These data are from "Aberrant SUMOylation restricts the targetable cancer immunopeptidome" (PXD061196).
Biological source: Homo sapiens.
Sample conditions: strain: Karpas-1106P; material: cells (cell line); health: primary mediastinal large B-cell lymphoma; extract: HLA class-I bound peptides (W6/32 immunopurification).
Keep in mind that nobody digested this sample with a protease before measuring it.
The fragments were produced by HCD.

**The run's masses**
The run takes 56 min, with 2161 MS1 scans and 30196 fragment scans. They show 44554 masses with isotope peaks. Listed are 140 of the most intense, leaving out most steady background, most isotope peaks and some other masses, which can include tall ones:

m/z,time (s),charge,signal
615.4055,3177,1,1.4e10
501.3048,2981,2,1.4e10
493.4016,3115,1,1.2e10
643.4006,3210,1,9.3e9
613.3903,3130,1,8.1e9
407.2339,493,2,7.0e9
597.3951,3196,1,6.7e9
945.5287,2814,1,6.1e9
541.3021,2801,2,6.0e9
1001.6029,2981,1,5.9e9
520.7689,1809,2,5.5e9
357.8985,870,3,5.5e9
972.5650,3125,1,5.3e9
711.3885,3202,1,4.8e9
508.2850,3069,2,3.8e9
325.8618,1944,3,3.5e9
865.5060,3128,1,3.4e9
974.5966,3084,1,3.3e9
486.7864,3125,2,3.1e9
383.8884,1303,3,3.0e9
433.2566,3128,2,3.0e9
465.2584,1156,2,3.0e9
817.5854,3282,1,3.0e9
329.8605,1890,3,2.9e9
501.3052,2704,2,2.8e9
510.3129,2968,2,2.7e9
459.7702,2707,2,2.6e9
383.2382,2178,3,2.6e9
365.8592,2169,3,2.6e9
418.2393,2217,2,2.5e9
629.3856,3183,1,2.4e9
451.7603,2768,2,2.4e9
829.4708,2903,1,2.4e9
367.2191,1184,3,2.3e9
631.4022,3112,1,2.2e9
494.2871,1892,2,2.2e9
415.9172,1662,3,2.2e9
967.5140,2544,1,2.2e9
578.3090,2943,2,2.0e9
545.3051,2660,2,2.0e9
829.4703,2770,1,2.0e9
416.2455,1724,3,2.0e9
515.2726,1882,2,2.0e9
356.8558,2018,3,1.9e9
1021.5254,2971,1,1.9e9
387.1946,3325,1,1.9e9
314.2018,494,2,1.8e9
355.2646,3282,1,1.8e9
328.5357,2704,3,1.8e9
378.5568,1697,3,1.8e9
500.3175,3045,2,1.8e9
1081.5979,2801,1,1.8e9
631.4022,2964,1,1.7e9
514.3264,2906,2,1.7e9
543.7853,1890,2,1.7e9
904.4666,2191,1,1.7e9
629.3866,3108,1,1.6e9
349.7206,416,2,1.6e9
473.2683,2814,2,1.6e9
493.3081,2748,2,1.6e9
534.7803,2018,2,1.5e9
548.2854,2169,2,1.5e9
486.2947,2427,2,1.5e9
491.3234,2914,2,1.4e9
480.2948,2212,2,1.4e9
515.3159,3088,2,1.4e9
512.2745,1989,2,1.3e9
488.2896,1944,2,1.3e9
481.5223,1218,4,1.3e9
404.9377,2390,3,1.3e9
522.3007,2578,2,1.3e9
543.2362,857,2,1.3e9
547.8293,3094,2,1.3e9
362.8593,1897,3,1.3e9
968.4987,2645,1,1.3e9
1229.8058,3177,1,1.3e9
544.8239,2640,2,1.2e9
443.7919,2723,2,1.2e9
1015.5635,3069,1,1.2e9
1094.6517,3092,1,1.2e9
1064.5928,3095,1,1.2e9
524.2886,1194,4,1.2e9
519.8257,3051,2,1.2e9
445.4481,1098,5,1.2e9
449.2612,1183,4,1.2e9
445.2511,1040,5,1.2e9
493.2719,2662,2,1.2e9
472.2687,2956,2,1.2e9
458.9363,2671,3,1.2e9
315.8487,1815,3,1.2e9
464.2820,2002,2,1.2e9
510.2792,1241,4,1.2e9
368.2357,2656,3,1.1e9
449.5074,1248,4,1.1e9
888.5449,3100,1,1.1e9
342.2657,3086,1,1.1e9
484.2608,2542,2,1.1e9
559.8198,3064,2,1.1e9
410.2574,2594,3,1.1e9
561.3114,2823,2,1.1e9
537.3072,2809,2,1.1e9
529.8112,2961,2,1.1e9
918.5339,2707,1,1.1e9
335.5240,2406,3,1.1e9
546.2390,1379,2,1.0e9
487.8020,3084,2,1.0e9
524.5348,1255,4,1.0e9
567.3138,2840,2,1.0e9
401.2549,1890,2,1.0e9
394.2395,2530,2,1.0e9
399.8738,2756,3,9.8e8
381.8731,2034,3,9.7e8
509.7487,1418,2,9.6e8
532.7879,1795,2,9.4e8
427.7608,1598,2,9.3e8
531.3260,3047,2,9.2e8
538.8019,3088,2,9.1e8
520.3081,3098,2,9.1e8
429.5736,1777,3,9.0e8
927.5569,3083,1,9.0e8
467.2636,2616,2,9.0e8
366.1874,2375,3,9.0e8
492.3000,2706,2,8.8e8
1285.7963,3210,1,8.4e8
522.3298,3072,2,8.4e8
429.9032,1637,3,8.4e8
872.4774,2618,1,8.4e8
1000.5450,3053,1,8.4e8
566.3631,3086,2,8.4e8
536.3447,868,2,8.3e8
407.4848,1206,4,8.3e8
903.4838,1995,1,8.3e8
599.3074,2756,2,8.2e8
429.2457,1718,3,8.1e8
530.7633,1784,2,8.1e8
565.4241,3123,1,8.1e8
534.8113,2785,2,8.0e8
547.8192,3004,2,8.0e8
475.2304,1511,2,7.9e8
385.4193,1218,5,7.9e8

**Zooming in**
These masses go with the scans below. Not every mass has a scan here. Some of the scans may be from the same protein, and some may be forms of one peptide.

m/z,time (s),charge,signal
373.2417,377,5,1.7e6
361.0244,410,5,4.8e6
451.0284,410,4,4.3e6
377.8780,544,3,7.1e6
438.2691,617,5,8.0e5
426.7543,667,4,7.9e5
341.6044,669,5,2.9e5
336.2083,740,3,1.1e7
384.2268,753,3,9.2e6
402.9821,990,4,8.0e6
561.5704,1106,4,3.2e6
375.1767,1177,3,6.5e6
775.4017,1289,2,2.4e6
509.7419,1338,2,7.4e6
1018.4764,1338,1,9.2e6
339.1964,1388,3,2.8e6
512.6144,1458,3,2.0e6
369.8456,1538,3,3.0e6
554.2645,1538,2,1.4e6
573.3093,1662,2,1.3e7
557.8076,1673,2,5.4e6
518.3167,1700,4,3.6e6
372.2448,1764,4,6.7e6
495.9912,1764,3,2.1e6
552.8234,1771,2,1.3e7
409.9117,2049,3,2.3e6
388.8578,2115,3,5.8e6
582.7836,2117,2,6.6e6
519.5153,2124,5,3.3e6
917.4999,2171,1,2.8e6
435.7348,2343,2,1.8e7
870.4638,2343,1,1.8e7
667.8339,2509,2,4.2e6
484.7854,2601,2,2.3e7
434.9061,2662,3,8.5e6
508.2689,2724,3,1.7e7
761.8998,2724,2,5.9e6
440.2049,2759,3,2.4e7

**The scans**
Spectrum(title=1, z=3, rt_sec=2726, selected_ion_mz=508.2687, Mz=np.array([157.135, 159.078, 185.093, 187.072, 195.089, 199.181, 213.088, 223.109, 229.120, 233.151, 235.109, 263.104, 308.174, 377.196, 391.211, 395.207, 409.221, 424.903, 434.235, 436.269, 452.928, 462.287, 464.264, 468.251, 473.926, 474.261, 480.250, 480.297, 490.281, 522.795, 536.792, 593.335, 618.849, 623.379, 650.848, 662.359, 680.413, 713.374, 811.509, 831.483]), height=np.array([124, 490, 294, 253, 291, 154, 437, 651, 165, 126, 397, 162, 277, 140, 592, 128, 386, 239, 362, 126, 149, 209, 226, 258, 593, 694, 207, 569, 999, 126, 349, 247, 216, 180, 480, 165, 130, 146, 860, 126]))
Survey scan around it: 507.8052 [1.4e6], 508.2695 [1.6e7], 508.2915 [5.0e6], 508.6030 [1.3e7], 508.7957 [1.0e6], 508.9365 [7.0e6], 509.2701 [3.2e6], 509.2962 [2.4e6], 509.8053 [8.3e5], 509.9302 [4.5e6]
Identified fragments:
* 223.11 = y(2)
* 713.37 = y(12)^2+
* 213.09 = b(2)
* 480.25 = b(8)^2+
* 536.79 = b(9)^2+
* 593.34 = b(10)^2+
* 650.85 = b(11)^2+
* 468.25 = y(8)-NH3^2+
* 185.09 = a(2)
Likeliest peptide: PDTKEM(+15.99)LKLLDFG
Estimated probability: 99%
Close rivals: none close

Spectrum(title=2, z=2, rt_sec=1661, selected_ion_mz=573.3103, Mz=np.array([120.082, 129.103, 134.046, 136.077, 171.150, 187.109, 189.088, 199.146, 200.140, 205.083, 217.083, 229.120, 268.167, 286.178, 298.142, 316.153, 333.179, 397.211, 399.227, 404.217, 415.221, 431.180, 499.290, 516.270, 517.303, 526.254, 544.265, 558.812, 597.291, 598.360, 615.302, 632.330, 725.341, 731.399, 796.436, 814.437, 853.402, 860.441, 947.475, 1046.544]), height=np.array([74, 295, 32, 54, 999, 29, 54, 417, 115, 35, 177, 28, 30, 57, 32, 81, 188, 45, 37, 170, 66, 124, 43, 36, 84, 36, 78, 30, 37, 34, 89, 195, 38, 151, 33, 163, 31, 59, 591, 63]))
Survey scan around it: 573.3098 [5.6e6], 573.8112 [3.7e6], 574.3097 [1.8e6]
Identified fragments:
* 134.05 = y(1)
* 205.08 = y(2)
* 333.18 = y(3)
* 404.22 = y(4)
* 517.30 = y(5)
* 632.33 = y(6)
* 731.40 = y(7)
* 860.44 = y(8)
* 947.48 = y(9)
* 1046.54 = y(10)
* 199.15 = b(2)
* 286.18 = b(3)
* 415.22 = b(4)
* 316.15 = y(3)-NH3
* 499.29 = y(5)-H2O
* 615.30 = y(6)-NH3
* 268.17 = b(3)-H2O
* 397.21 = b(4)-H2O
* 171.15 = a(2)
* 187.11 = internal VS
* 189.09 = internal SE-CO
* 200.14 = internal AK
* 217.08 = internal SE
* 229.12 = internal EV
* 399.23 = internal VDIA
* 431.18 = internal SEVD
Likeliest peptide: VVSEVDIAKAD
Estimated probability: 99%
Close rivals: none close

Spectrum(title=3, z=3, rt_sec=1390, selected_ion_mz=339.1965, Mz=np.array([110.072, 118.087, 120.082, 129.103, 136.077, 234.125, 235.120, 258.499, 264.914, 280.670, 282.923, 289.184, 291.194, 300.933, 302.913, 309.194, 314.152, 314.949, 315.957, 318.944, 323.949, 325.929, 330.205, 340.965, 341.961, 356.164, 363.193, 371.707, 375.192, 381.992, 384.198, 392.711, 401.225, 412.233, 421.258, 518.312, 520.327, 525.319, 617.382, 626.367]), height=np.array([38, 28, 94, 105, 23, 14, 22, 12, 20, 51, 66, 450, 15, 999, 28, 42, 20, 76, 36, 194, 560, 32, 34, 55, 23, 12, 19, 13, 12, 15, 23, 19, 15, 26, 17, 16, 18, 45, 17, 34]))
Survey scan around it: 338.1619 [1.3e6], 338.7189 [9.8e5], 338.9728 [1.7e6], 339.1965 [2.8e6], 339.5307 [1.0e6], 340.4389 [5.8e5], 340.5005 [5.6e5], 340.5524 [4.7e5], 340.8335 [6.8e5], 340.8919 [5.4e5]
Identified fragments:
* 118.09 = y(1)
* 525.32 = y(5)
* 626.37 = y(6)
* 401.23 = b(7)^2+
* 392.71 = b(7)-NH3^2+
* 234.13 = a(2)
* 120.08 = F immonium
Likeliest peptide: NFKTPRGPV
Estimated probability: 90%
Close rivals: none close

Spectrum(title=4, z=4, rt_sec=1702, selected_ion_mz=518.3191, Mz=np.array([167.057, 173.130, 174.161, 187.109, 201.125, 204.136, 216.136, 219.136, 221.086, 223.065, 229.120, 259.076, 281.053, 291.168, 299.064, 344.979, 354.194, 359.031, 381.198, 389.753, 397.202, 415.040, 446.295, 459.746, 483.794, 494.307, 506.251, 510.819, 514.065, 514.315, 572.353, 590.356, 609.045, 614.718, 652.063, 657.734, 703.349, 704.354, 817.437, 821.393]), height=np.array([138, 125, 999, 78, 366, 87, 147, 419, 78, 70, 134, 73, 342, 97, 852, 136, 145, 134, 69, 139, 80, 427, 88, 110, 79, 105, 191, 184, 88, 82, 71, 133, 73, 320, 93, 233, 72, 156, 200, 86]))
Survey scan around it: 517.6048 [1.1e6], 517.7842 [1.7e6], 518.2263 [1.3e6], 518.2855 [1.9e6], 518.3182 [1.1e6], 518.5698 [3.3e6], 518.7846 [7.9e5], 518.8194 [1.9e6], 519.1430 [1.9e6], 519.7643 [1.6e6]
Identified fragments:
* 204.14 = y(2)
* 291.17 = y(3)
* 590.36 = y(6)
* 614.72 = y(17)^3+
* 657.73 = y(18)^3+
* 229.12 = b(2)
* 494.31 = b(13)^3+
* 187.11 = y(2)-NH3
* 201.13 = a(2)
* 514.07 = precursor-NH3^4+
* 514.32 = precursor-NH3^4+ iso1
Likeliest peptide: VEKNNSRIKLGLKSLVSKG
Estimated probability: 85%
Close rivals: another sequence or form (15%)

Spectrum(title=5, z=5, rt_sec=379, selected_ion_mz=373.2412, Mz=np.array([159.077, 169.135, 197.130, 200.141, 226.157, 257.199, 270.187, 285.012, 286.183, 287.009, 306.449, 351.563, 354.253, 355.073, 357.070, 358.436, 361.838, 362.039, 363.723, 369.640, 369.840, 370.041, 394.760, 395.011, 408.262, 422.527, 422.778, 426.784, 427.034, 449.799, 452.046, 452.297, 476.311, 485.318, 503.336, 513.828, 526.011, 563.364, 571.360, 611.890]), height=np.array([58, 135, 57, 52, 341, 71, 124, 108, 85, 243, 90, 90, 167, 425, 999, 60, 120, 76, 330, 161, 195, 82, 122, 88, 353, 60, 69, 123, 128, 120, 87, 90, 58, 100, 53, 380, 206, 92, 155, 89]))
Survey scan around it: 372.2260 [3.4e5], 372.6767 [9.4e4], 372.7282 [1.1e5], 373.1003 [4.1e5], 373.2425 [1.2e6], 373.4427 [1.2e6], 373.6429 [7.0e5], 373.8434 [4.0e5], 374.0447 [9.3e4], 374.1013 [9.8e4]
Identified fragments:
* 571.36 = y(6)
* 286.18 = y(6)^2+
* 449.80 = y(9)^2+
* 485.32 = y(10)^2+
* 513.83 = y(11)^2+
* 563.36 = y(12)^2+
* 611.89 = y(13)^2+
* 408.26 = y(13)^3+
* 526.01 = y(16)^3+
* 361.84 = y(18)^5+
* 159.08 = b(2)
* 369.64 = precursor-H2O^5+
* 369.84 = precursor-NH3^5+
* 354.25 = internal KPK
* 362.04 = y(18)^5+ iso1
* 370.04 = precursor-NH3^5+ iso1
Likeliest peptide: GTKPKKPVGAAKKPKKAAG
Estimated probability: 90%
Close rivals: none close

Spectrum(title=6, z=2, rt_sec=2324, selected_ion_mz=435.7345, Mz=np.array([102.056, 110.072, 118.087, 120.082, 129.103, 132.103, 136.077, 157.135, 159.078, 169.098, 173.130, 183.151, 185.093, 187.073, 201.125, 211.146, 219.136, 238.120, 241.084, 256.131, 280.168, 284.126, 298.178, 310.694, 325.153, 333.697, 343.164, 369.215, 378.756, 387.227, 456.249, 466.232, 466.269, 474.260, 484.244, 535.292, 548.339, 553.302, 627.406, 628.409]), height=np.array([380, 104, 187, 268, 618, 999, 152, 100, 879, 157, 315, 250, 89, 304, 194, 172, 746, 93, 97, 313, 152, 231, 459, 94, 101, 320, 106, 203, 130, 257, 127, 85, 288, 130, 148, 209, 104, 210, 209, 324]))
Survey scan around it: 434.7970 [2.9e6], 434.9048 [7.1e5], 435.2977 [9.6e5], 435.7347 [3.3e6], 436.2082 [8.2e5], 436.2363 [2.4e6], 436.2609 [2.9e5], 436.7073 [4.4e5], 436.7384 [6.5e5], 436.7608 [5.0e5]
Identified fragments:
* 132.10 = y(1)
* 219.14 = y(2)
* 387.23 = y(4)
* 474.26 = y(5)
* 187.07 = b(2)
* 284.13 = b(3)
* 484.24 = b(5)
* 201.13 = y(2)-H2O
* 369.22 = y(4)-H2O
* 456.25 = y(5)-H2O
* 466.23 = b(5)-H2O
* 159.08 = a(2)
* 256.13 = a(3)
* 169.10 = internal AP
* 183.15 = internal PI-CO
* 185.09 = internal SP
* 211.15 = internal PI
* 280.17 = internal PIS-H2O
* 298.18 = internal PIS
* 343.16 = internal SPAS
* 466.27 = internal PISPA
* 553.30 = internal PISPAS
Likeliest peptide: DAPISPASI
Estimated probability: 99%
Close rivals: none close

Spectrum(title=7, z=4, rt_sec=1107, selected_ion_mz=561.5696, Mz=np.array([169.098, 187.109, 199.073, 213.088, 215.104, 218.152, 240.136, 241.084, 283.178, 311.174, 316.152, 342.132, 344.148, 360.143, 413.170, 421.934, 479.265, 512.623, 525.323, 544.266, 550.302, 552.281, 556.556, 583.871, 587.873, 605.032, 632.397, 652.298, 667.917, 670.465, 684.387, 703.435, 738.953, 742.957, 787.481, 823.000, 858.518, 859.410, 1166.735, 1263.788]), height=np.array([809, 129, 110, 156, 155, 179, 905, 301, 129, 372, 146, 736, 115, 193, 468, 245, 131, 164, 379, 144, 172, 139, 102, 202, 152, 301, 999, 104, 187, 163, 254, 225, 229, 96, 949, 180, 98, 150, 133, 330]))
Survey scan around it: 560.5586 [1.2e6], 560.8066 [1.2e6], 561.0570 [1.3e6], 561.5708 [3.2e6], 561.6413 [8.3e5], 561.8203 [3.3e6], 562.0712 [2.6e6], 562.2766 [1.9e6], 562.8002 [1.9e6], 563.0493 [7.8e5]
Identified fragments:
* 218.15 = y(2)
* 670.47 = y(6)
* 1166.74 = y(11)
* 583.87 = y(11)^2+
* 1263.79 = y(12)
* 632.40 = y(12)^2+
* 421.93 = y(12)^3+
* 667.92 = y(13)^2+
* 703.44 = y(14)^2+
* 738.95 = y(15)^2+
* 787.48 = y(16)^2+
* 525.32 = y(16)^3+
* 823.00 = y(17)^2+
* 858.52 = y(18)^2+
* 605.03 = y(19)^3+
* 360.14 = b(3)
* 241.08 = b(2)-H2O
* 342.13 = b(3)-H2O
* 413.17 = b(4)-H2O
* 652.30 = b(7)-H2O
* 169.10 = internal AP
* 240.14 = internal APA
* 311.17 = internal APAA
* 479.27 = internal PAAPAA
Likeliest peptide: (+42.01)-SETAPAAPAAAPPAEKAPVKKKA
Estimated probability: 99%
Close rivals: none close

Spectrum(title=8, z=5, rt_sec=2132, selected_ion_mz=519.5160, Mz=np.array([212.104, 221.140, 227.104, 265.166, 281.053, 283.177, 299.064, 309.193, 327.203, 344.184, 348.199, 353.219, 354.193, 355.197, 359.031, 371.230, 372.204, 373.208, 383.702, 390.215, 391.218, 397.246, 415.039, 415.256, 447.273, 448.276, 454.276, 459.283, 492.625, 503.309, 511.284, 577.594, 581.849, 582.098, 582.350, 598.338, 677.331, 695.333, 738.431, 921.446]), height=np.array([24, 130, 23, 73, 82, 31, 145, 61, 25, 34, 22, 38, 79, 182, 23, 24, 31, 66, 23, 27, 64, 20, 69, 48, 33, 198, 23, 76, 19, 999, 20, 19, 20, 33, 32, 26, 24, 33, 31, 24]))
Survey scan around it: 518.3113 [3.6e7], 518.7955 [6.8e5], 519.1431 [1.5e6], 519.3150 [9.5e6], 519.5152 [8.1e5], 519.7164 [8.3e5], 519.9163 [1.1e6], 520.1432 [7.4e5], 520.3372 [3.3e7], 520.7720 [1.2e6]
Identified fragments:
* 511.28 = y(9)^2+
* 738.43 = y(13)^2+
* 492.63 = y(13)^3+
Likeliest peptide: GVLPNIQAVLLPKKTESHHKAKGK
Estimated probability: 60%
Close rivals: another sequence or form (40%)

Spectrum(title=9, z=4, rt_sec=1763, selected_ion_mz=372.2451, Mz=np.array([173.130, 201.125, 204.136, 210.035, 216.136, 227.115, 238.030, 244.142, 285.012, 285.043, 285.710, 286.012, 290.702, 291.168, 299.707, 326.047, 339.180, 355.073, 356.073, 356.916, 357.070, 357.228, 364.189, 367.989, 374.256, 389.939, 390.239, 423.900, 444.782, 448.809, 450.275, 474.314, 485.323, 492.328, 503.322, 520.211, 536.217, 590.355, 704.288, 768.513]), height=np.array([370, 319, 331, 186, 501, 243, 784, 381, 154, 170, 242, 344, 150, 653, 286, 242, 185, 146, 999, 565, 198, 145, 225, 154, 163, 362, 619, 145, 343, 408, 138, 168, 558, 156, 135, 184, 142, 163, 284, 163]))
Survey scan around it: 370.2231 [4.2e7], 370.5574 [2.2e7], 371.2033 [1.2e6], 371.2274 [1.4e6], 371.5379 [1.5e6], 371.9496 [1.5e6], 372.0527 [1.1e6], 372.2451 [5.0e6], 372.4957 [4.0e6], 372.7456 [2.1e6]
Relative to scan 4, this peptide measures about 584.30 Da lighter. Shared peaks include that scan's y(2), y(3) and y(6).
Identified fragments:
* 204.14 = y(2)
* 291.17 = y(3)
* 390.24 = y(4)
* 503.32 = y(5)
* 590.36 = y(6)
* 444.78 = y(9)^2+
* 244.14 = b(2)
* 357.23 = b(3)
* 485.32 = b(4)
* 299.71 = b(5)^2+
* 768.51 = b(7)
* 448.81 = b(8)^2+
* 492.33 = b(9)^2+
* 227.12 = b(2)-NH3
* 290.70 = b(5)-H2O^2+
* 367.99 = precursor-NH3^4+
* 173.13 = internal SL-CO
* 201.13 = internal SL
* 216.14 = internal KS
Likeliest peptide: SRIKLGLKSLVSKG
Estimated probability: 95%
Close rivals: none close

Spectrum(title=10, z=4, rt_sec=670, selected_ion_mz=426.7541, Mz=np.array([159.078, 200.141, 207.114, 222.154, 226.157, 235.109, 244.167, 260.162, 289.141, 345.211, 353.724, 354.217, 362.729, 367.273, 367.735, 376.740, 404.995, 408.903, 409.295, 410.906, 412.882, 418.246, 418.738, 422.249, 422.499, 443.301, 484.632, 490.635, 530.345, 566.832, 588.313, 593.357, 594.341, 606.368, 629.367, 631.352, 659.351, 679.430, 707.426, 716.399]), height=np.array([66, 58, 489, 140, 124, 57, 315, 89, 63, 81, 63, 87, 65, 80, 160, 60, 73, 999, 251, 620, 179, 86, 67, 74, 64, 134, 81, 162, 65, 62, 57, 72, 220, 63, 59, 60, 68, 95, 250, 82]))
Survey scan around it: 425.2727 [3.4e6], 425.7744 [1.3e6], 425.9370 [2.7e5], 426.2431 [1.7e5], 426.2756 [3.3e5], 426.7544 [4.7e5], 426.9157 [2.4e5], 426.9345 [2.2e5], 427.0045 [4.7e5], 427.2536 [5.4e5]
Identified fragments:
* 244.17 = y(2)
* 443.30 = y(4)
* 222.15 = y(4)^2+
* 629.37 = y(6)
* 716.40 = y(7)
* 490.64 = y(14)^3+
* 405.00 = y(15)^4+
* 235.11 = b(2)
* 566.83 = b(11)^2+
* 631.35 = b(12)^2+
* 226.16 = y(2)-H2O
* 207.11 = a(2)
* 422.25 = precursor-H2O^4+
* 422.50 = precursor-NH3^4+
Likeliest peptide: SFKLNKKAASGEAKPK
Estimated probability: 90%
Close rivals: none close

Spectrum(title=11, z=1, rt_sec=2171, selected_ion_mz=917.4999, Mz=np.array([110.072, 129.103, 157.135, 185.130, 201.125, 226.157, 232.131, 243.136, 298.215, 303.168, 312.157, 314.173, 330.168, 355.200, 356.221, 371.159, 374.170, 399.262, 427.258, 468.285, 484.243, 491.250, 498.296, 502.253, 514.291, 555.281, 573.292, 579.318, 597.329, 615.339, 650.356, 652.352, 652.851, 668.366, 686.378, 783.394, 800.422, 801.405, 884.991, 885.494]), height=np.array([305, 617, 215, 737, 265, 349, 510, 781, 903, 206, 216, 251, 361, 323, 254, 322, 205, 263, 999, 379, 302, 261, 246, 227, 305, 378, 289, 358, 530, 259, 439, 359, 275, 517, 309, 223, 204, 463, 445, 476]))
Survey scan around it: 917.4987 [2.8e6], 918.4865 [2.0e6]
Identified fragments:
* 232.13 = y(2)
* 303.17 = y(3)
* 491.25 = y(5)
* 185.13 = b(2)
* 298.22 = b(3)
* 427.26 = b(4)
* 514.29 = b(5)
* 615.34 = b(6)
* 686.38 = b(7)
* 800.42 = b(8)
* 597.33 = b(6)-H2O
* 668.37 = b(7)-H2O
* 783.39 = b(8)-NH3
* 157.14 = a(2)
* 399.26 = a(4)
* 243.14 = internal LE
* 312.16 = internal LES-H2O
* 330.17 = internal LES
* 356.22 = internal LLE
* 374.17 = internal STAN
Likeliest peptide: ALLESTANV
Estimated probability: 99%
Close rivals: none close

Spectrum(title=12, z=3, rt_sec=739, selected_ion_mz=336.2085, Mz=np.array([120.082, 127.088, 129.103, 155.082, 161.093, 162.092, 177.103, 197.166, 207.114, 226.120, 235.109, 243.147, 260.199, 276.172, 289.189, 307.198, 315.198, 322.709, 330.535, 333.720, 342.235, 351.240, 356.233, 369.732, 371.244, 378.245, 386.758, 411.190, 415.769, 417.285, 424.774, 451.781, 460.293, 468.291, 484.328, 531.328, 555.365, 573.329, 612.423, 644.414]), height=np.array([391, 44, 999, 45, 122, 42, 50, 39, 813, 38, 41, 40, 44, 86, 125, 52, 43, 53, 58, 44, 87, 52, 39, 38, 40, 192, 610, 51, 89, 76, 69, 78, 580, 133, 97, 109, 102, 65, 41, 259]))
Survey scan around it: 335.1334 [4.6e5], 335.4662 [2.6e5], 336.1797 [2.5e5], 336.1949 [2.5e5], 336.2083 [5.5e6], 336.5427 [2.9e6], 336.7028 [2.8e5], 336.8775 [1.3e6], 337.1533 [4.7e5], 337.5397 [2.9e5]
Identified fragments:
* 161.09 = y(2)
* 289.19 = y(3)
* 417.29 = y(4)
* 531.33 = y(5)
* 644.41 = y(6)
* 322.71 = y(6)^2+
* 386.76 = y(7)^2+
* 460.29 = y(8)^2+
* 307.20 = y(8)^3+
* 235.11 = b(2)
* 378.25 = y(7)-NH3^2+
* 451.78 = y(8)-NH3^2+
* 207.11 = a(2)
* 330.54 = precursor-NH3^3+
* 243.15 = internal NK
* 276.17 = internal FK
* 356.23 = internal KLN
* 371.24 = internal NKK
* 484.33 = internal KLNK
* 120.08 = F immonium
Likeliest peptide: SFKLNKKAA
Estimated probability: 99%
Close rivals: none close

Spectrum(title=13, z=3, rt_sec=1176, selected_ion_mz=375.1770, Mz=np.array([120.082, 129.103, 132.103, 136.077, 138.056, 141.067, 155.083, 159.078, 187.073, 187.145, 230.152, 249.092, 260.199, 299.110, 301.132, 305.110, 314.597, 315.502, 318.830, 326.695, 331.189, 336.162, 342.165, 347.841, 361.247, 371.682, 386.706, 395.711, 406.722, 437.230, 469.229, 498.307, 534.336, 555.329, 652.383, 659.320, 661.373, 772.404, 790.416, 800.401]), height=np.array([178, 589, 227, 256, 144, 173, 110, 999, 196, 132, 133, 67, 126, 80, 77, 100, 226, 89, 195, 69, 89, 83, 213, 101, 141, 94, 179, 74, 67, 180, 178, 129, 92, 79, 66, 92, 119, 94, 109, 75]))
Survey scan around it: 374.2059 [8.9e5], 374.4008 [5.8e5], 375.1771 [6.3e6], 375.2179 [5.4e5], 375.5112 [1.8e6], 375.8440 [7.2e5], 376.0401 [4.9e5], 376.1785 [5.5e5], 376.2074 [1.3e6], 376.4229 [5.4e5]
Identified fragments:
* 132.10 = y(1)
* 260.20 = y(2)
* 361.25 = y(3)
* 498.31 = y(4)
* 661.37 = y(5)
* 331.19 = y(5)^2+
* 790.42 = y(6)
* 395.71 = y(6)^2+
* 469.23 = y(7)^2+
* 187.07 = b(2)
* 772.40 = y(6)-H2O
* 386.71 = y(6)-H2O^2+
* 437.23 = y(7)-CH4SO^2+
* 159.08 = a(2)
* 230.15 = internal TK
* 301.13 = internal YH
* 136.08 = Y immonium
Likeliest peptide: DAM(+15.99)EYHTKI
Estimated probability: 99%
Close rivals: none close

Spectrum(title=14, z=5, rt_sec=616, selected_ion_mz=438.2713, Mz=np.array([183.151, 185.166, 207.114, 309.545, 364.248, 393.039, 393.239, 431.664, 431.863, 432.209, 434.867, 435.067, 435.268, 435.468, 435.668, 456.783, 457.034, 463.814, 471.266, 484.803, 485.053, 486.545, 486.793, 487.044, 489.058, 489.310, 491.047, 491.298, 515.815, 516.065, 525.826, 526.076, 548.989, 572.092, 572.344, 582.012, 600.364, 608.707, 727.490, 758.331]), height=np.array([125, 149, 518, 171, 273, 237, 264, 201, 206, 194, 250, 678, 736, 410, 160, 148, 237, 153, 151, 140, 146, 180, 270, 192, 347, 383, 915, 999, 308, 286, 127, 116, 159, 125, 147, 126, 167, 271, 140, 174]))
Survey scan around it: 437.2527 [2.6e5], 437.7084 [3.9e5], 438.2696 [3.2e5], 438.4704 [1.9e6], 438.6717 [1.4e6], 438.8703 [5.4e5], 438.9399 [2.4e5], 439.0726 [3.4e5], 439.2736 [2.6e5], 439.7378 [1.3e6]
Identified fragments:
* 727.49 = y(7)
* 364.25 = y(7)^2+
* 463.81 = y(9)^2+
* 309.55 = y(9)^3+
* 600.36 = y(12)^2+
* 207.11 = a(2)
* 434.87 = precursor-NH3^5+
Likeliest peptide: SFKLNKKAASGEAKPKVKKAG
Estimated probability: 60%
Close rivals: another sequence or form (40%)

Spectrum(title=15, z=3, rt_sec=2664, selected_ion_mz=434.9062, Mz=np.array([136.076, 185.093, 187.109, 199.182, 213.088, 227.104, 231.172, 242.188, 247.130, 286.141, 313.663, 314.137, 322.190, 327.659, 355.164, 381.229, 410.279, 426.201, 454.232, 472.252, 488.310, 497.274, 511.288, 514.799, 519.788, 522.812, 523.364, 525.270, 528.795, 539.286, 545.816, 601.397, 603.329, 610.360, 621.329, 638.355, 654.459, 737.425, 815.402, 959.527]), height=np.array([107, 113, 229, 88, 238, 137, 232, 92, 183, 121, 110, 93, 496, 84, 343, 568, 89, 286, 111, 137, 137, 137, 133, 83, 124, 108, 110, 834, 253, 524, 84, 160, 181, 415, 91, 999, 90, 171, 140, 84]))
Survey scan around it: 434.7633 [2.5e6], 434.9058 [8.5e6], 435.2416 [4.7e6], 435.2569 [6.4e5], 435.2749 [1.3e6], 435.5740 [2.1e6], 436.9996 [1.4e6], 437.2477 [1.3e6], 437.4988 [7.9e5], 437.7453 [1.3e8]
Identified fragments:
* 247.13 = y(2)
* 488.31 = y(4)
* 601.40 = y(5)
* 545.82 = y(9)^2+
* 603.33 = y(10)^2+
* 213.09 = b(2)
* 314.14 = b(3)
* 286.14 = b(5)^2+
* 815.40 = b(7)
* 472.25 = b(8)^2+
* 528.80 = b(9)^2+
* 519.79 = b(9)-H2O^2+
* 185.09 = a(2)
Likeliest peptide: PDTKEMLKLLD
Estimated probability: 99%
Close rivals: none close

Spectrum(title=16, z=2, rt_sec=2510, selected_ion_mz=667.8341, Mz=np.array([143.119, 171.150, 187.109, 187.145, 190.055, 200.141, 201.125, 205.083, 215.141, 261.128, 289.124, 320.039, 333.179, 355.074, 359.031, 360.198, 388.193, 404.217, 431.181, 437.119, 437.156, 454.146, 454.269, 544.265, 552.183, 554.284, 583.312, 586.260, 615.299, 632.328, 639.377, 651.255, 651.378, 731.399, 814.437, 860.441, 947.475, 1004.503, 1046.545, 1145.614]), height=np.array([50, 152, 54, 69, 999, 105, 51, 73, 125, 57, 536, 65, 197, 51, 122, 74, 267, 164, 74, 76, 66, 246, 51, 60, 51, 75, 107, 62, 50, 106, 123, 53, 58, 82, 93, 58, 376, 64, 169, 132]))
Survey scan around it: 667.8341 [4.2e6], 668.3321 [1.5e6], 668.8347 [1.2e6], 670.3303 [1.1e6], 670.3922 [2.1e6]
Relative to scan 2, this peptide measures about 189.05 Da heavier. The peaks in common include scan 2's y(2), y(3), y(4), y(6), y(7), y(8), y(9) and y(10). Shifted by that mass: scan 2's b(2) to 388.19 (b(3) here).
Identified fragments:
* 205.08 = y(2)
* 333.18 = y(3)
* 404.22 = y(4)
* 632.33 = y(6)
* 731.40 = y(7)
* 860.44 = y(8)
* 947.48 = y(9)
* 1046.55 = y(10)
* 1145.61 = y(11)
* 190.06 = b(1)
* 289.12 = b(2)
* 388.19 = b(3)
* 615.30 = y(6)-NH3
* 586.26 = b(5)-H2O
* 261.13 = a(2)
* 360.20 = a(3)
* 187.11 = internal VS
* 200.14 = internal AK
* 431.18 = internal SEVD
Likeliest peptide: (+42.01)-M(+15.99)VVSEVDIAKAD
Estimated probability: 99%
Close rivals: none close

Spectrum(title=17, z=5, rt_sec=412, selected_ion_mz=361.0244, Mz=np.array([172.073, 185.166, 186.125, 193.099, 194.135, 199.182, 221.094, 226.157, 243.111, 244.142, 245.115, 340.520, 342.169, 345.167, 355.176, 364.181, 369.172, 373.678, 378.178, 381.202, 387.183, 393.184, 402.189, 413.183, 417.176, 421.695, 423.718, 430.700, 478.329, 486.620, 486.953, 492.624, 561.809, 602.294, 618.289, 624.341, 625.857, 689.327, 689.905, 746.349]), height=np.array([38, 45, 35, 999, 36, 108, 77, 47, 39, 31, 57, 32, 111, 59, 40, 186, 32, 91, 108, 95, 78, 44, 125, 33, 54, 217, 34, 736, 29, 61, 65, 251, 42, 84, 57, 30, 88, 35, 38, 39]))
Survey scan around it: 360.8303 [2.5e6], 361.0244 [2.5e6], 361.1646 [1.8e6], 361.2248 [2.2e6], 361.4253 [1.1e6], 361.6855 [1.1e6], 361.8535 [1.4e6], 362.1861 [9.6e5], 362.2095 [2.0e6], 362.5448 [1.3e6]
Identified fragments:
* 561.81 = y(10)^2+
* 625.86 = y(11)^2+
* 689.91 = y(12)^2+
* 492.62 = y(13)^3+
* 186.13 = y(2)-H2O
* 185.17 = a(2)
Likeliest peptide: VLLPKKTESHHKAKGK
Estimated probability: 90%
Close rivals: none close

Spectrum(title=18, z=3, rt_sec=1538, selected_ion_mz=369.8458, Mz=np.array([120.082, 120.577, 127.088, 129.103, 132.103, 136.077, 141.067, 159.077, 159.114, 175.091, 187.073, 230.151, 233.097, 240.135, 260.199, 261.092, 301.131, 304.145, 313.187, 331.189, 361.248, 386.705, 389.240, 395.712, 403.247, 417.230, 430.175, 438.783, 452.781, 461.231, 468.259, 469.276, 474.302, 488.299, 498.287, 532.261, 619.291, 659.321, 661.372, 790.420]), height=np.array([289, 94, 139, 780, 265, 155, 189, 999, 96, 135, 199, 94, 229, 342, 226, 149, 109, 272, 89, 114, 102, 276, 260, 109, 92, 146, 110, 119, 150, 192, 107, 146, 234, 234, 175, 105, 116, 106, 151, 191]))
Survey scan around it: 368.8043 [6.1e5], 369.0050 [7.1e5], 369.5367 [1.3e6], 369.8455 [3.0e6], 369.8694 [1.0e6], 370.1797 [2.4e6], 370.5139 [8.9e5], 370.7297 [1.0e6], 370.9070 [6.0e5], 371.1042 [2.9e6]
Relative to scan 13, the neutral mass is about 15.99 Da lighter. The peaks in common include that scan's b(2), y(1), y(2), y(3), y(5), y(5)^2+, y(6) and y(6)^2+. Shifted by that mass, divided by the ion's charge: scan 13's y(7)^2+ to 461.23.
Identified fragments:
* 132.10 = y(1)
* 260.20 = y(2)
* 361.25 = y(3)
* 661.37 = y(5)
* 331.19 = y(5)^2+
* 790.42 = y(6)
* 395.71 = y(6)^2+
* 461.23 = y(7)^2+
* 187.07 = b(2)
* 386.71 = y(6)-H2O^2+
* 159.08 = a(2)
* 430.18 = internal EYH
* 136.08 = Y immonium
Likeliest peptide: DAMEYHTKI
Estimated probability: 99%
Close rivals: none close

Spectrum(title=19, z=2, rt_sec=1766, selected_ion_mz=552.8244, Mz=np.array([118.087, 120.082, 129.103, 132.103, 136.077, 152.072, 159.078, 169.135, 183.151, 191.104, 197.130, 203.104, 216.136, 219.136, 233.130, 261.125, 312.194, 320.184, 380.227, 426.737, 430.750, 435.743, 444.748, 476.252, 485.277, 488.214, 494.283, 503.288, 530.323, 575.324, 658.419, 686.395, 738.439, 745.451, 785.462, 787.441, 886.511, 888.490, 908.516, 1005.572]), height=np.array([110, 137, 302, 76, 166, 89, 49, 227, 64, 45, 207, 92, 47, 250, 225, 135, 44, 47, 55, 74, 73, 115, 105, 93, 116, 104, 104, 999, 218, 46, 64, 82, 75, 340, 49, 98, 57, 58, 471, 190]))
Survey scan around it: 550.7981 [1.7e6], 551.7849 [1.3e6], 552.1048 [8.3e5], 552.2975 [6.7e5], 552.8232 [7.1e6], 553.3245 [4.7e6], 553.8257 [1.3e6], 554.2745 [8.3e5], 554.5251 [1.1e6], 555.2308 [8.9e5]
Identified fragments:
* 118.09 = y(1)
* 219.14 = y(2)
* 320.18 = y(3)
* 530.32 = y(5)
* 658.42 = y(6)
* 745.45 = y(7)
* 908.52 = y(8)
* 1005.57 = y(9)
* 503.29 = y(9)^2+
* 197.13 = b(2)
* 575.32 = b(5)
* 785.46 = b(7)
* 886.51 = b(8)
* 494.28 = b(9)^2+
* 485.28 = b(9)-H2O^2+
* 169.14 = a(2)
* 203.10 = internal TT
* 216.14 = internal SK
* 233.13 = internal PY-CO
* 261.13 = internal PY
* 312.19 = internal PIT
* 476.25 = internal PYSK
* 686.40 = internal PYSKPI
* 136.08 = Y immonium
Likeliest peptide: VPYSKPITTV
Estimated probability: 99%
Close rivals: none close

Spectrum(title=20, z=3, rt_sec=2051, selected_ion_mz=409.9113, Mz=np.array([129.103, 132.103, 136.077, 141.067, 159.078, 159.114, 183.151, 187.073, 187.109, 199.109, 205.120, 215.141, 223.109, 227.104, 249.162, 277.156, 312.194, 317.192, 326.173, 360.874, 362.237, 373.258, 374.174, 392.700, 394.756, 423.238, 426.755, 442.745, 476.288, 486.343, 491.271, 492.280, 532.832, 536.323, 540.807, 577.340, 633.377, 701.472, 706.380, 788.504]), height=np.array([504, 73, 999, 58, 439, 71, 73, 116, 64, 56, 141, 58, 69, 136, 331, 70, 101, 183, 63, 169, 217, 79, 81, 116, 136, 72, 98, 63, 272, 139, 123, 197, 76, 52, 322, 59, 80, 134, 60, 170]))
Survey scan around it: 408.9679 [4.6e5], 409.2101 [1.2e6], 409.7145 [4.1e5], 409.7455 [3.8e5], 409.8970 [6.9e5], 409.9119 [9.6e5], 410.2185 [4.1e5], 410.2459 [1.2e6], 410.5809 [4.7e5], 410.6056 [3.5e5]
Identified fragments:
* 373.26 = y(3)
* 486.34 = y(4)
* 701.47 = y(6)
* 788.50 = y(7)
* 394.76 = y(7)^2+
* 476.29 = y(8)^2+
* 532.83 = y(9)^2+
* 277.16 = b(2)
* 249.16 = a(2)
* 136.08 = Y immonium
Likeliest peptide: YIYSSKIVRV
Estimated probability: 99%
Close rivals: none close

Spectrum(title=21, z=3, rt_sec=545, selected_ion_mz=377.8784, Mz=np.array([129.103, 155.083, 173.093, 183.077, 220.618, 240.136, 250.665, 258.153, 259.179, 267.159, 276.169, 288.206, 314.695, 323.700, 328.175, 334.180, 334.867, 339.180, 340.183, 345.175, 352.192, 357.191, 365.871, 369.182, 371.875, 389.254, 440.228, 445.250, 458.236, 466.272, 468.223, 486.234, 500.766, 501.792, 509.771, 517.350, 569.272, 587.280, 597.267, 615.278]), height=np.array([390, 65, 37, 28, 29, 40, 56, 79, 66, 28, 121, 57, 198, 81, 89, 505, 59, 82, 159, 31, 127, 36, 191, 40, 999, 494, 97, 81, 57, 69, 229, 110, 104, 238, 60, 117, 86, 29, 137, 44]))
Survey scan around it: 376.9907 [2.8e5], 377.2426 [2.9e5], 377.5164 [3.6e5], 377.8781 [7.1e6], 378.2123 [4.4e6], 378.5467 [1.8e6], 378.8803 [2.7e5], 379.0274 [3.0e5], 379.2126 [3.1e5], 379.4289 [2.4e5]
Identified fragments:
* 288.21 = y(2)
* 389.25 = y(3)
* 517.35 = y(4)
* 259.18 = y(4)^2+
* 323.70 = y(5)^2+
* 466.27 = y(7)^2+
* 501.79 = y(8)^2+
* 357.19 = b(3)
* 486.23 = b(4)
* 615.28 = b(5)
* 500.77 = b(8)^2+
* 250.67 = y(4)-NH3^2+
* 314.70 = y(5)-H2O^2+
* 183.08 = b(2)-H2O
* 339.18 = b(3)-H2O
* 468.22 = b(4)-H2O
* 597.27 = b(5)-H2O
* 173.09 = a(2)
* 458.24 = a(4)
* 587.28 = a(5)
* 371.88 = precursor-H2O^3+
Likeliest peptide: EAREEKTRI
Estimated probability: 99%
Close rivals: none close

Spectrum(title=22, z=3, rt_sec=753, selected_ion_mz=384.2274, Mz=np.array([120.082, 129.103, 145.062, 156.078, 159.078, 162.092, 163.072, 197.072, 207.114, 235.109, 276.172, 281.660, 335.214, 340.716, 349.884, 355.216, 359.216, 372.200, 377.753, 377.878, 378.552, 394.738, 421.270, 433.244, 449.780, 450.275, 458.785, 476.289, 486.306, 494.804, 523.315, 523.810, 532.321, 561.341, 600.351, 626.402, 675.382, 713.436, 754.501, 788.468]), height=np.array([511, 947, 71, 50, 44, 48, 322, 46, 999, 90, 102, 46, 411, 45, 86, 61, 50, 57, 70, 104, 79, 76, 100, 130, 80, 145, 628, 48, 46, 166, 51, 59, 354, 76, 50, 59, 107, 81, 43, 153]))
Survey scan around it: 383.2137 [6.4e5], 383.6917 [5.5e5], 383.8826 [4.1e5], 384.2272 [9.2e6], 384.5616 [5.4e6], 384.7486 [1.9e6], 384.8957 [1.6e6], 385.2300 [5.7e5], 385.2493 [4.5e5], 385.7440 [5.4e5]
Relative to scan 12, the neutral mass is about 144.06 Da heavier. Shared peaks include scan 12's b(2). Shifted by that mass, divided by the ion's charge: that scan's y(3) to 433.24 (y(5) here), y(4) to 561.34 (y(6) here), y(5) to 675.38 (y(7) here), y(6) to 788.47 (y(8) here), y(6)^2+ to 394.74 (y(8)^2+ here).
Identified fragments:
* 163.07 = y(2)
* 433.24 = y(5)
* 561.34 = y(6)
* 675.38 = y(7)
* 788.47 = y(8)
* 394.74 = y(8)^2+
* 458.79 = y(9)^2+
* 532.32 = y(10)^2+
* 355.22 = y(10)^3+
* 235.11 = b(2)
* 476.29 = b(4)
* 494.80 = b(9)^2+
* 145.06 = y(2)-H2O
* 449.78 = y(9)-H2O^2+
* 523.32 = y(10)-H2O^2+
* 523.81 = y(10)-NH3^2+
* 450.28 = b(8)-H2O^2+
* 207.11 = a(2)
* 335.21 = a(3)
* 378.55 = precursor-NH3^3+
* 159.08 = internal AS
* 276.17 = internal FK
* 120.08 = F immonium
Likeliest peptide: SFKLNKKAASG
Estimated probability: 98%
Close rivals: none close

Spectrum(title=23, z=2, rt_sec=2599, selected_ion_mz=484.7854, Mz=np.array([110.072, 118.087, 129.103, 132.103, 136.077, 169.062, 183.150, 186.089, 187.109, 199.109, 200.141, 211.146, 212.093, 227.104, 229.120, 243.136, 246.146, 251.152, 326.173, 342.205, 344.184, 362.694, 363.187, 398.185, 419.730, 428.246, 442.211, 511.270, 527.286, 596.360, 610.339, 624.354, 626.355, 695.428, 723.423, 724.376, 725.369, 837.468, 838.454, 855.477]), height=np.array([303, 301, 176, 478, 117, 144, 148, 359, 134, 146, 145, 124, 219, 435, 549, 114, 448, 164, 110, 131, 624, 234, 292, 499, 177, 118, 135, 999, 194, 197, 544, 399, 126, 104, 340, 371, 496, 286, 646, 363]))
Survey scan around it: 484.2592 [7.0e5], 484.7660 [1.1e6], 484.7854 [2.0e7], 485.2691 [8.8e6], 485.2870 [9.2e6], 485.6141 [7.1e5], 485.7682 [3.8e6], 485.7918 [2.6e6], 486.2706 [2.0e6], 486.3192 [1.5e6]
Identified fragments:
* 132.10 = y(1)
* 246.15 = y(2)
* 855.48 = y(7)
* 428.25 = y(7)^2+
* 211.15 = b(2)
* 511.27 = b(4)
* 624.35 = b(5)
* 723.42 = b(6)
* 837.47 = b(7)
* 229.12 = y(2)-NH3
* 838.45 = y(7)-NH3
* 419.73 = y(7)-NH3^2+
* 183.15 = a(2)
* 596.36 = a(5)
* 695.43 = a(6)
* 251.15 = internal HI
* 398.19 = internal PYH
* 610.34 = internal PYHIV
* 110.07 = H immonium
* 136.08 = Y immonium
Likeliest peptide: IPYHIVNI
Estimated probability: 99%
Close rivals: none close

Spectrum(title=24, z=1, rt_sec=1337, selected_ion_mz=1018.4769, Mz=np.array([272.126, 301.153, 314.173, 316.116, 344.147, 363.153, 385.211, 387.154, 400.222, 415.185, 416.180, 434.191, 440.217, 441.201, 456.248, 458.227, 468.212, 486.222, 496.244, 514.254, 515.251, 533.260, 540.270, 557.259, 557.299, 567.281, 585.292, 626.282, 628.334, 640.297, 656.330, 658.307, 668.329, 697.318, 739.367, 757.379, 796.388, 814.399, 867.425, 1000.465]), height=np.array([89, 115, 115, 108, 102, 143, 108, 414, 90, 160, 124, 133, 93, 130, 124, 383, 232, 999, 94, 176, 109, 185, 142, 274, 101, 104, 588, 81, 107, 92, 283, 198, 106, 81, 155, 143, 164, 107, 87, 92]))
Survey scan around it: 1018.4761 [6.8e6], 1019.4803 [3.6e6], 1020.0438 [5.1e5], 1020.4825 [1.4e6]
Identified fragments:
* 363.15 = y(4)
* 434.19 = y(5)
* 533.26 = y(6)
* 272.13 = b(3)
* 387.15 = b(4)
* 486.22 = b(5)
* 585.29 = b(6)
* 656.33 = b(7)
* 757.38 = b(8)
* 814.40 = b(9)
* 416.18 = y(5)-H2O
* 515.25 = y(6)-H2O
* 468.21 = b(5)-H2O
* 567.28 = b(6)-H2O
* 739.37 = b(8)-H2O
* 796.39 = b(9)-H2O
* 867.43 = b(10)-H2O
* 458.23 = a(5)
* 557.30 = a(6)
* 628.33 = a(7)
* 1000.47 = precursor-H2O
* 301.15 = internal ATGA
* 314.17 = internal DVV
* 316.12 = internal AED
* 344.15 = internal EDV
* 385.21 = internal DVVA
* 415.19 = internal AEDV
Likeliest peptide: AAEDVVATGAD
Estimated probability: 99%
Close rivals: none close

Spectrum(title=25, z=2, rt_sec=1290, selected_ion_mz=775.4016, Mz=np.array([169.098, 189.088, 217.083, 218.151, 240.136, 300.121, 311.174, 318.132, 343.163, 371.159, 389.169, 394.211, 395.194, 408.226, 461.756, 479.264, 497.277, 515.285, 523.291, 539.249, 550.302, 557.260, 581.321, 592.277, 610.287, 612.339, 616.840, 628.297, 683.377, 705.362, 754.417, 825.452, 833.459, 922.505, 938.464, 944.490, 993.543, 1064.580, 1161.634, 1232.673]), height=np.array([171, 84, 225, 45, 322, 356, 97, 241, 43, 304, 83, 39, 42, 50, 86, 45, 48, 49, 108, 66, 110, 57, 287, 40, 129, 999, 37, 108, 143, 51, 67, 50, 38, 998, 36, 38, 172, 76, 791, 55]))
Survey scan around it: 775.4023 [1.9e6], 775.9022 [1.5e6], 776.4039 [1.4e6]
Identified fragments:
* 218.15 = y(2)
* 515.29 = y(5)
* 612.34 = y(6)
* 683.38 = y(7)
* 754.42 = y(8)
* 825.45 = y(9)
* 922.51 = y(10)
* 461.76 = y(10)^2+
* 993.54 = y(11)
* 497.28 = y(11)^2+
* 1064.58 = y(12)
* 1161.63 = y(13)
* 581.32 = y(13)^2+
* 1232.67 = y(14)
* 616.84 = y(14)^2+
* 217.08 = b(2)
* 318.13 = b(3)
* 389.17 = b(4)
* 557.26 = b(6)
* 628.30 = b(7)
* 938.46 = b(11)
* 300.12 = b(3)-H2O
* 371.16 = b(4)-H2O
* 539.25 = b(6)-H2O
* 610.29 = b(7)-H2O
* 189.09 = a(2)
* 169.10 = internal AP
* 240.14 = internal APA
* 311.17 = internal APAA
* 395.19 = internal PPAE
* 408.23 = internal PAAPA
* 479.26 = internal PAAPAA
* 523.29 = internal PPAEK
Likeliest peptide: SETAPAAPAAAPPAEKA
Estimated probability: 99%
Close rivals: none close

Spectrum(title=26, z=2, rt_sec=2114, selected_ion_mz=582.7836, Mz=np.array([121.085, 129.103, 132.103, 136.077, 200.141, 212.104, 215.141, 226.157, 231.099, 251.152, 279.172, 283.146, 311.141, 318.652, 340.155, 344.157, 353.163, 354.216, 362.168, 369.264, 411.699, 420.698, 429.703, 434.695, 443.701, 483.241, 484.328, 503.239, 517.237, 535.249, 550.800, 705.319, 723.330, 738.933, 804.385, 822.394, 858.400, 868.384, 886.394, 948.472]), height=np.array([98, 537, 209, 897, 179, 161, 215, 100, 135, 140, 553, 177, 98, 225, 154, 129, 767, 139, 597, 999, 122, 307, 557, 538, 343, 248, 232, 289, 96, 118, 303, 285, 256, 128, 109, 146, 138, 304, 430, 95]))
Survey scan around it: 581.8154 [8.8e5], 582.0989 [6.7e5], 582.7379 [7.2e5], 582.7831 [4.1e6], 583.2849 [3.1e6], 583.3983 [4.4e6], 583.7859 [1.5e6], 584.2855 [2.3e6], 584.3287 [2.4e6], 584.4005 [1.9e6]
Identified fragments:
* 132.10 = y(1)
* 279.17 = y(2)
* 251.15 = b(2)
* 535.25 = b(4)
* 318.65 = b(5)^2+
* 723.33 = b(6)
* 362.17 = b(6)^2+
* 886.39 = b(7)
* 443.70 = b(7)^2+
* 517.24 = b(8)^2+
* 705.32 = b(6)-H2O
* 353.16 = b(6)-H2O^2+
* 822.39 = b(7)-CH4SO
* 868.38 = b(7)-H2O
* 434.70 = b(7)-H2O^2+
* 858.40 = a(7)
* 283.15 = internal YF-CO
* 311.14 = internal YF
* 136.08 = Y immonium
Likeliest peptide: HLM(+15.99)HTSYFL
Estimated probability: 99%
Close rivals: none close

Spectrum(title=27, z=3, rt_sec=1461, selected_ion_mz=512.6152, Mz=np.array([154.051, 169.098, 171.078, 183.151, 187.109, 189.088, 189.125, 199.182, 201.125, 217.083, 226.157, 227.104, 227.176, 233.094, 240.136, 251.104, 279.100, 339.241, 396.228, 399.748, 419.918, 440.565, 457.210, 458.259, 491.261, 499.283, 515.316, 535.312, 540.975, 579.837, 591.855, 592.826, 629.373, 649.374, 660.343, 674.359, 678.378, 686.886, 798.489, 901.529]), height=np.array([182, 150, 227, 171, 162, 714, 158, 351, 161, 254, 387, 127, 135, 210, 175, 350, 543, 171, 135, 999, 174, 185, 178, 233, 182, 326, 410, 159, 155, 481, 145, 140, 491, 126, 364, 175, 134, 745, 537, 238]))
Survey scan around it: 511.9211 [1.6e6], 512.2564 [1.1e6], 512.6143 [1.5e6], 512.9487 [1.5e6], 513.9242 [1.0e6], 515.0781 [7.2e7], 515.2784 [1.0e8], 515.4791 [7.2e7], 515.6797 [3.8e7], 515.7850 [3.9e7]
Identified fragments:
* 189.13 = y(2)
* 901.53 = y(8)
* 515.32 = y(9)^2+
* 579.84 = y(10)^2+
* 629.37 = y(11)^2+
* 419.92 = y(11)^3+
* 686.89 = y(12)^2+
* 458.26 = y(12)^3+
* 279.10 = b(2)
* 674.36 = b(11)^2+
* 678.38 = y(12)-NH3^2+
* 251.10 = a(2)
Likeliest peptide: YDVEKNNSRIKLG
Estimated probability: 99%
Close rivals: none close

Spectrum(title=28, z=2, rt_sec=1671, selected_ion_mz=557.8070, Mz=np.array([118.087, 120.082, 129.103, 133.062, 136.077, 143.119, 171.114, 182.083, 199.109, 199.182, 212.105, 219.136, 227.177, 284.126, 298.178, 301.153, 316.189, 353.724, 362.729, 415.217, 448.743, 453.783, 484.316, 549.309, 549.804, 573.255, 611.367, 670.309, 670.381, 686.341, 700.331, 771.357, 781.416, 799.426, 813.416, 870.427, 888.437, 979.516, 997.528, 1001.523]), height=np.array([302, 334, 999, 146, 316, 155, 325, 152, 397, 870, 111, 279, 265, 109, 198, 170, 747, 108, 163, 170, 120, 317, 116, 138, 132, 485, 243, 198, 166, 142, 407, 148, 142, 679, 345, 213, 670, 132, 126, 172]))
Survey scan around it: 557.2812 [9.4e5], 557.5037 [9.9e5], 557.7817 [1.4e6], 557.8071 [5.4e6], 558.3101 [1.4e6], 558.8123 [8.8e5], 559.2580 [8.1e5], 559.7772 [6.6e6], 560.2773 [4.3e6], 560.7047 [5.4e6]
Identified fragments:
* 118.09 = y(1)
* 219.14 = y(2)
* 316.19 = y(3)
* 888.44 = y(8)
* 1001.52 = y(9)
* 227.18 = b(2)
* 484.32 = b(4)
* 670.38 = b(6)
* 799.43 = b(7)
* 448.74 = b(8)^2+
* 997.53 = b(9)
* 298.18 = y(3)-H2O
* 870.43 = y(8)-H2O
* 781.42 = b(7)-H2O
* 979.52 = b(9)-H2O
* 199.18 = a(2)
* 171.11 = internal PT-CO
* 199.11 = internal PT
Likeliest peptide: LLKEGEEPTV
Estimated probability: 99%
Close rivals: none close

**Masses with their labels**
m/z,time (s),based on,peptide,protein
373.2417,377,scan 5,GTKPKKPVGAAKKPKKAAG,H1-2
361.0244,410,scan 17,VLLPKKTESHHKAKGK,H2AC4 (or a close relative)
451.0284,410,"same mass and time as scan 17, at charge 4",VLLPKKTESHHKAKGK,H2AC4 (or a close relative)
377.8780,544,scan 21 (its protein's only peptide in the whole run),EAREEKTRI,RBMX2 (rests on one peptide)
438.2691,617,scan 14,SFKLNKKAASGEAKPKVKKAG (uncertain),"H1-2, if the peptide is right"
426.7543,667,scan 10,SFKLNKKAASGEAKPK,H1-2 (or a close relative)
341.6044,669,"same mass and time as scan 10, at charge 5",SFKLNKKAASGEAKPK,H1-2 (or a close relative)
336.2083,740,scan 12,SFKLNKKAA,H1-2 (or a close relative)
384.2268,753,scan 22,SFKLNKKAASG,H1-2 (or a close relative)
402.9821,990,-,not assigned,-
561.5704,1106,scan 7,(+42.01)-SETAPAAPAAAPPAEKAPVKKKA,H1-2
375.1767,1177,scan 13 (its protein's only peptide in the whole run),DAM(+15.99)EYHTKI,METTL4 (rests on one peptide)
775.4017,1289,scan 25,SETAPAAPAAAPPAEKA,H1-2
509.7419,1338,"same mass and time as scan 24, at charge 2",AAEDVVATGAD,PGRMC1
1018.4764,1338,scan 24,AAEDVVATGAD,PGRMC1
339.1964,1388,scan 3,NFKTPRGPV,RPS17
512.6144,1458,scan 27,YDVEKNNSRIKLG,H1-2 (or a close relative)
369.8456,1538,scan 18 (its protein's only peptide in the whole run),DAMEYHTKI,METTL4 (rests on one peptide)
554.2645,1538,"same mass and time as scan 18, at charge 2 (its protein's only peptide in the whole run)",DAMEYHTKI,METTL4 (rests on one peptide)
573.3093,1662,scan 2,VVSEVDIAKAD,MX1
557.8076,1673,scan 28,LLKEGEEPTV,PGRMC1
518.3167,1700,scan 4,VEKNNSRIKLGLKSLVSKG,H1-2 (or a close relative)
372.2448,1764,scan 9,SRIKLGLKSLVSKG,H1-2 (or a close relative)
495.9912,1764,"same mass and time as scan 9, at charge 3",SRIKLGLKSLVSKG,H1-2 (or a close relative)
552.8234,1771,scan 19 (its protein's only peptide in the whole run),VPYSKPITTV,DGAT2 (rests on one peptide)
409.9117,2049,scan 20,YIYSSKIVRV,ZBTB33
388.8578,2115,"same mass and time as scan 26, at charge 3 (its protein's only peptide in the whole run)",HLM(+15.99)HTSYFL,TMEM248 (rests on one peptide)
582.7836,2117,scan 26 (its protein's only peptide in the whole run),HLM(+15.99)HTSYFL,TMEM248 (rests on one peptide)
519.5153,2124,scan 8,GVLPNIQAVLLPKKTESHHKAKGK (uncertain),"H2AC4 (or a close relative), if the peptide is right"
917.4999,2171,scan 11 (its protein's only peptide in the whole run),ALLESTANV,HOMER1 (rests on one peptide)
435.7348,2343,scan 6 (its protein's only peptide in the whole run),DAPISPASI,TLE4 (rests on one peptide)
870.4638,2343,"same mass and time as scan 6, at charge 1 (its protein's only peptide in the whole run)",DAPISPASI,TLE4 (rests on one peptide)
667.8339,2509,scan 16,(+42.01)-M(+15.99)VVSEVDIAKAD,MX1
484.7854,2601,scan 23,IPYHIVNI,SARS1
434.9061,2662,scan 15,PDTKEMLKLLD,RPS17
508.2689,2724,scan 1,PDTKEM(+15.99)LKLLDFG,RPS17
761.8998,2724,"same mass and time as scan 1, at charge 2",PDTKEM(+15.99)LKLLDFG,RPS17
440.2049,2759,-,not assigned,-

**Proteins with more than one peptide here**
- Scans 1, 3 and 15: 3 peptides of Small ribosomal subunit protein eS17 (RPS17, P08708). These scans cover residues 100-112 and 127-135 of its 135 residues.
- Scans 2 and 16: 2 peptides of Interferon-induced GTP-binding protein Mx1 (MX1, P20591). These scans cover residues 1-12 of its 662 residues.
- Scans 4, 5, 7, 9, 10, 12, 22, 25 and 27: 9 peptides of Histone H1.2 (H1-2, P16403). These scans cover residues 2-24, 71-91, 104-119 and 125-143 of its 213 residues. 6 of the peptides could also come from a close relative. Scan 14 may belong here too.
- Scans 24 and 28: 2 peptides of Membrane-associated progesterone receptor component 1 (PGRMC1, O00264). These scans cover residues 2-12 and 170-179 of its 195 residues.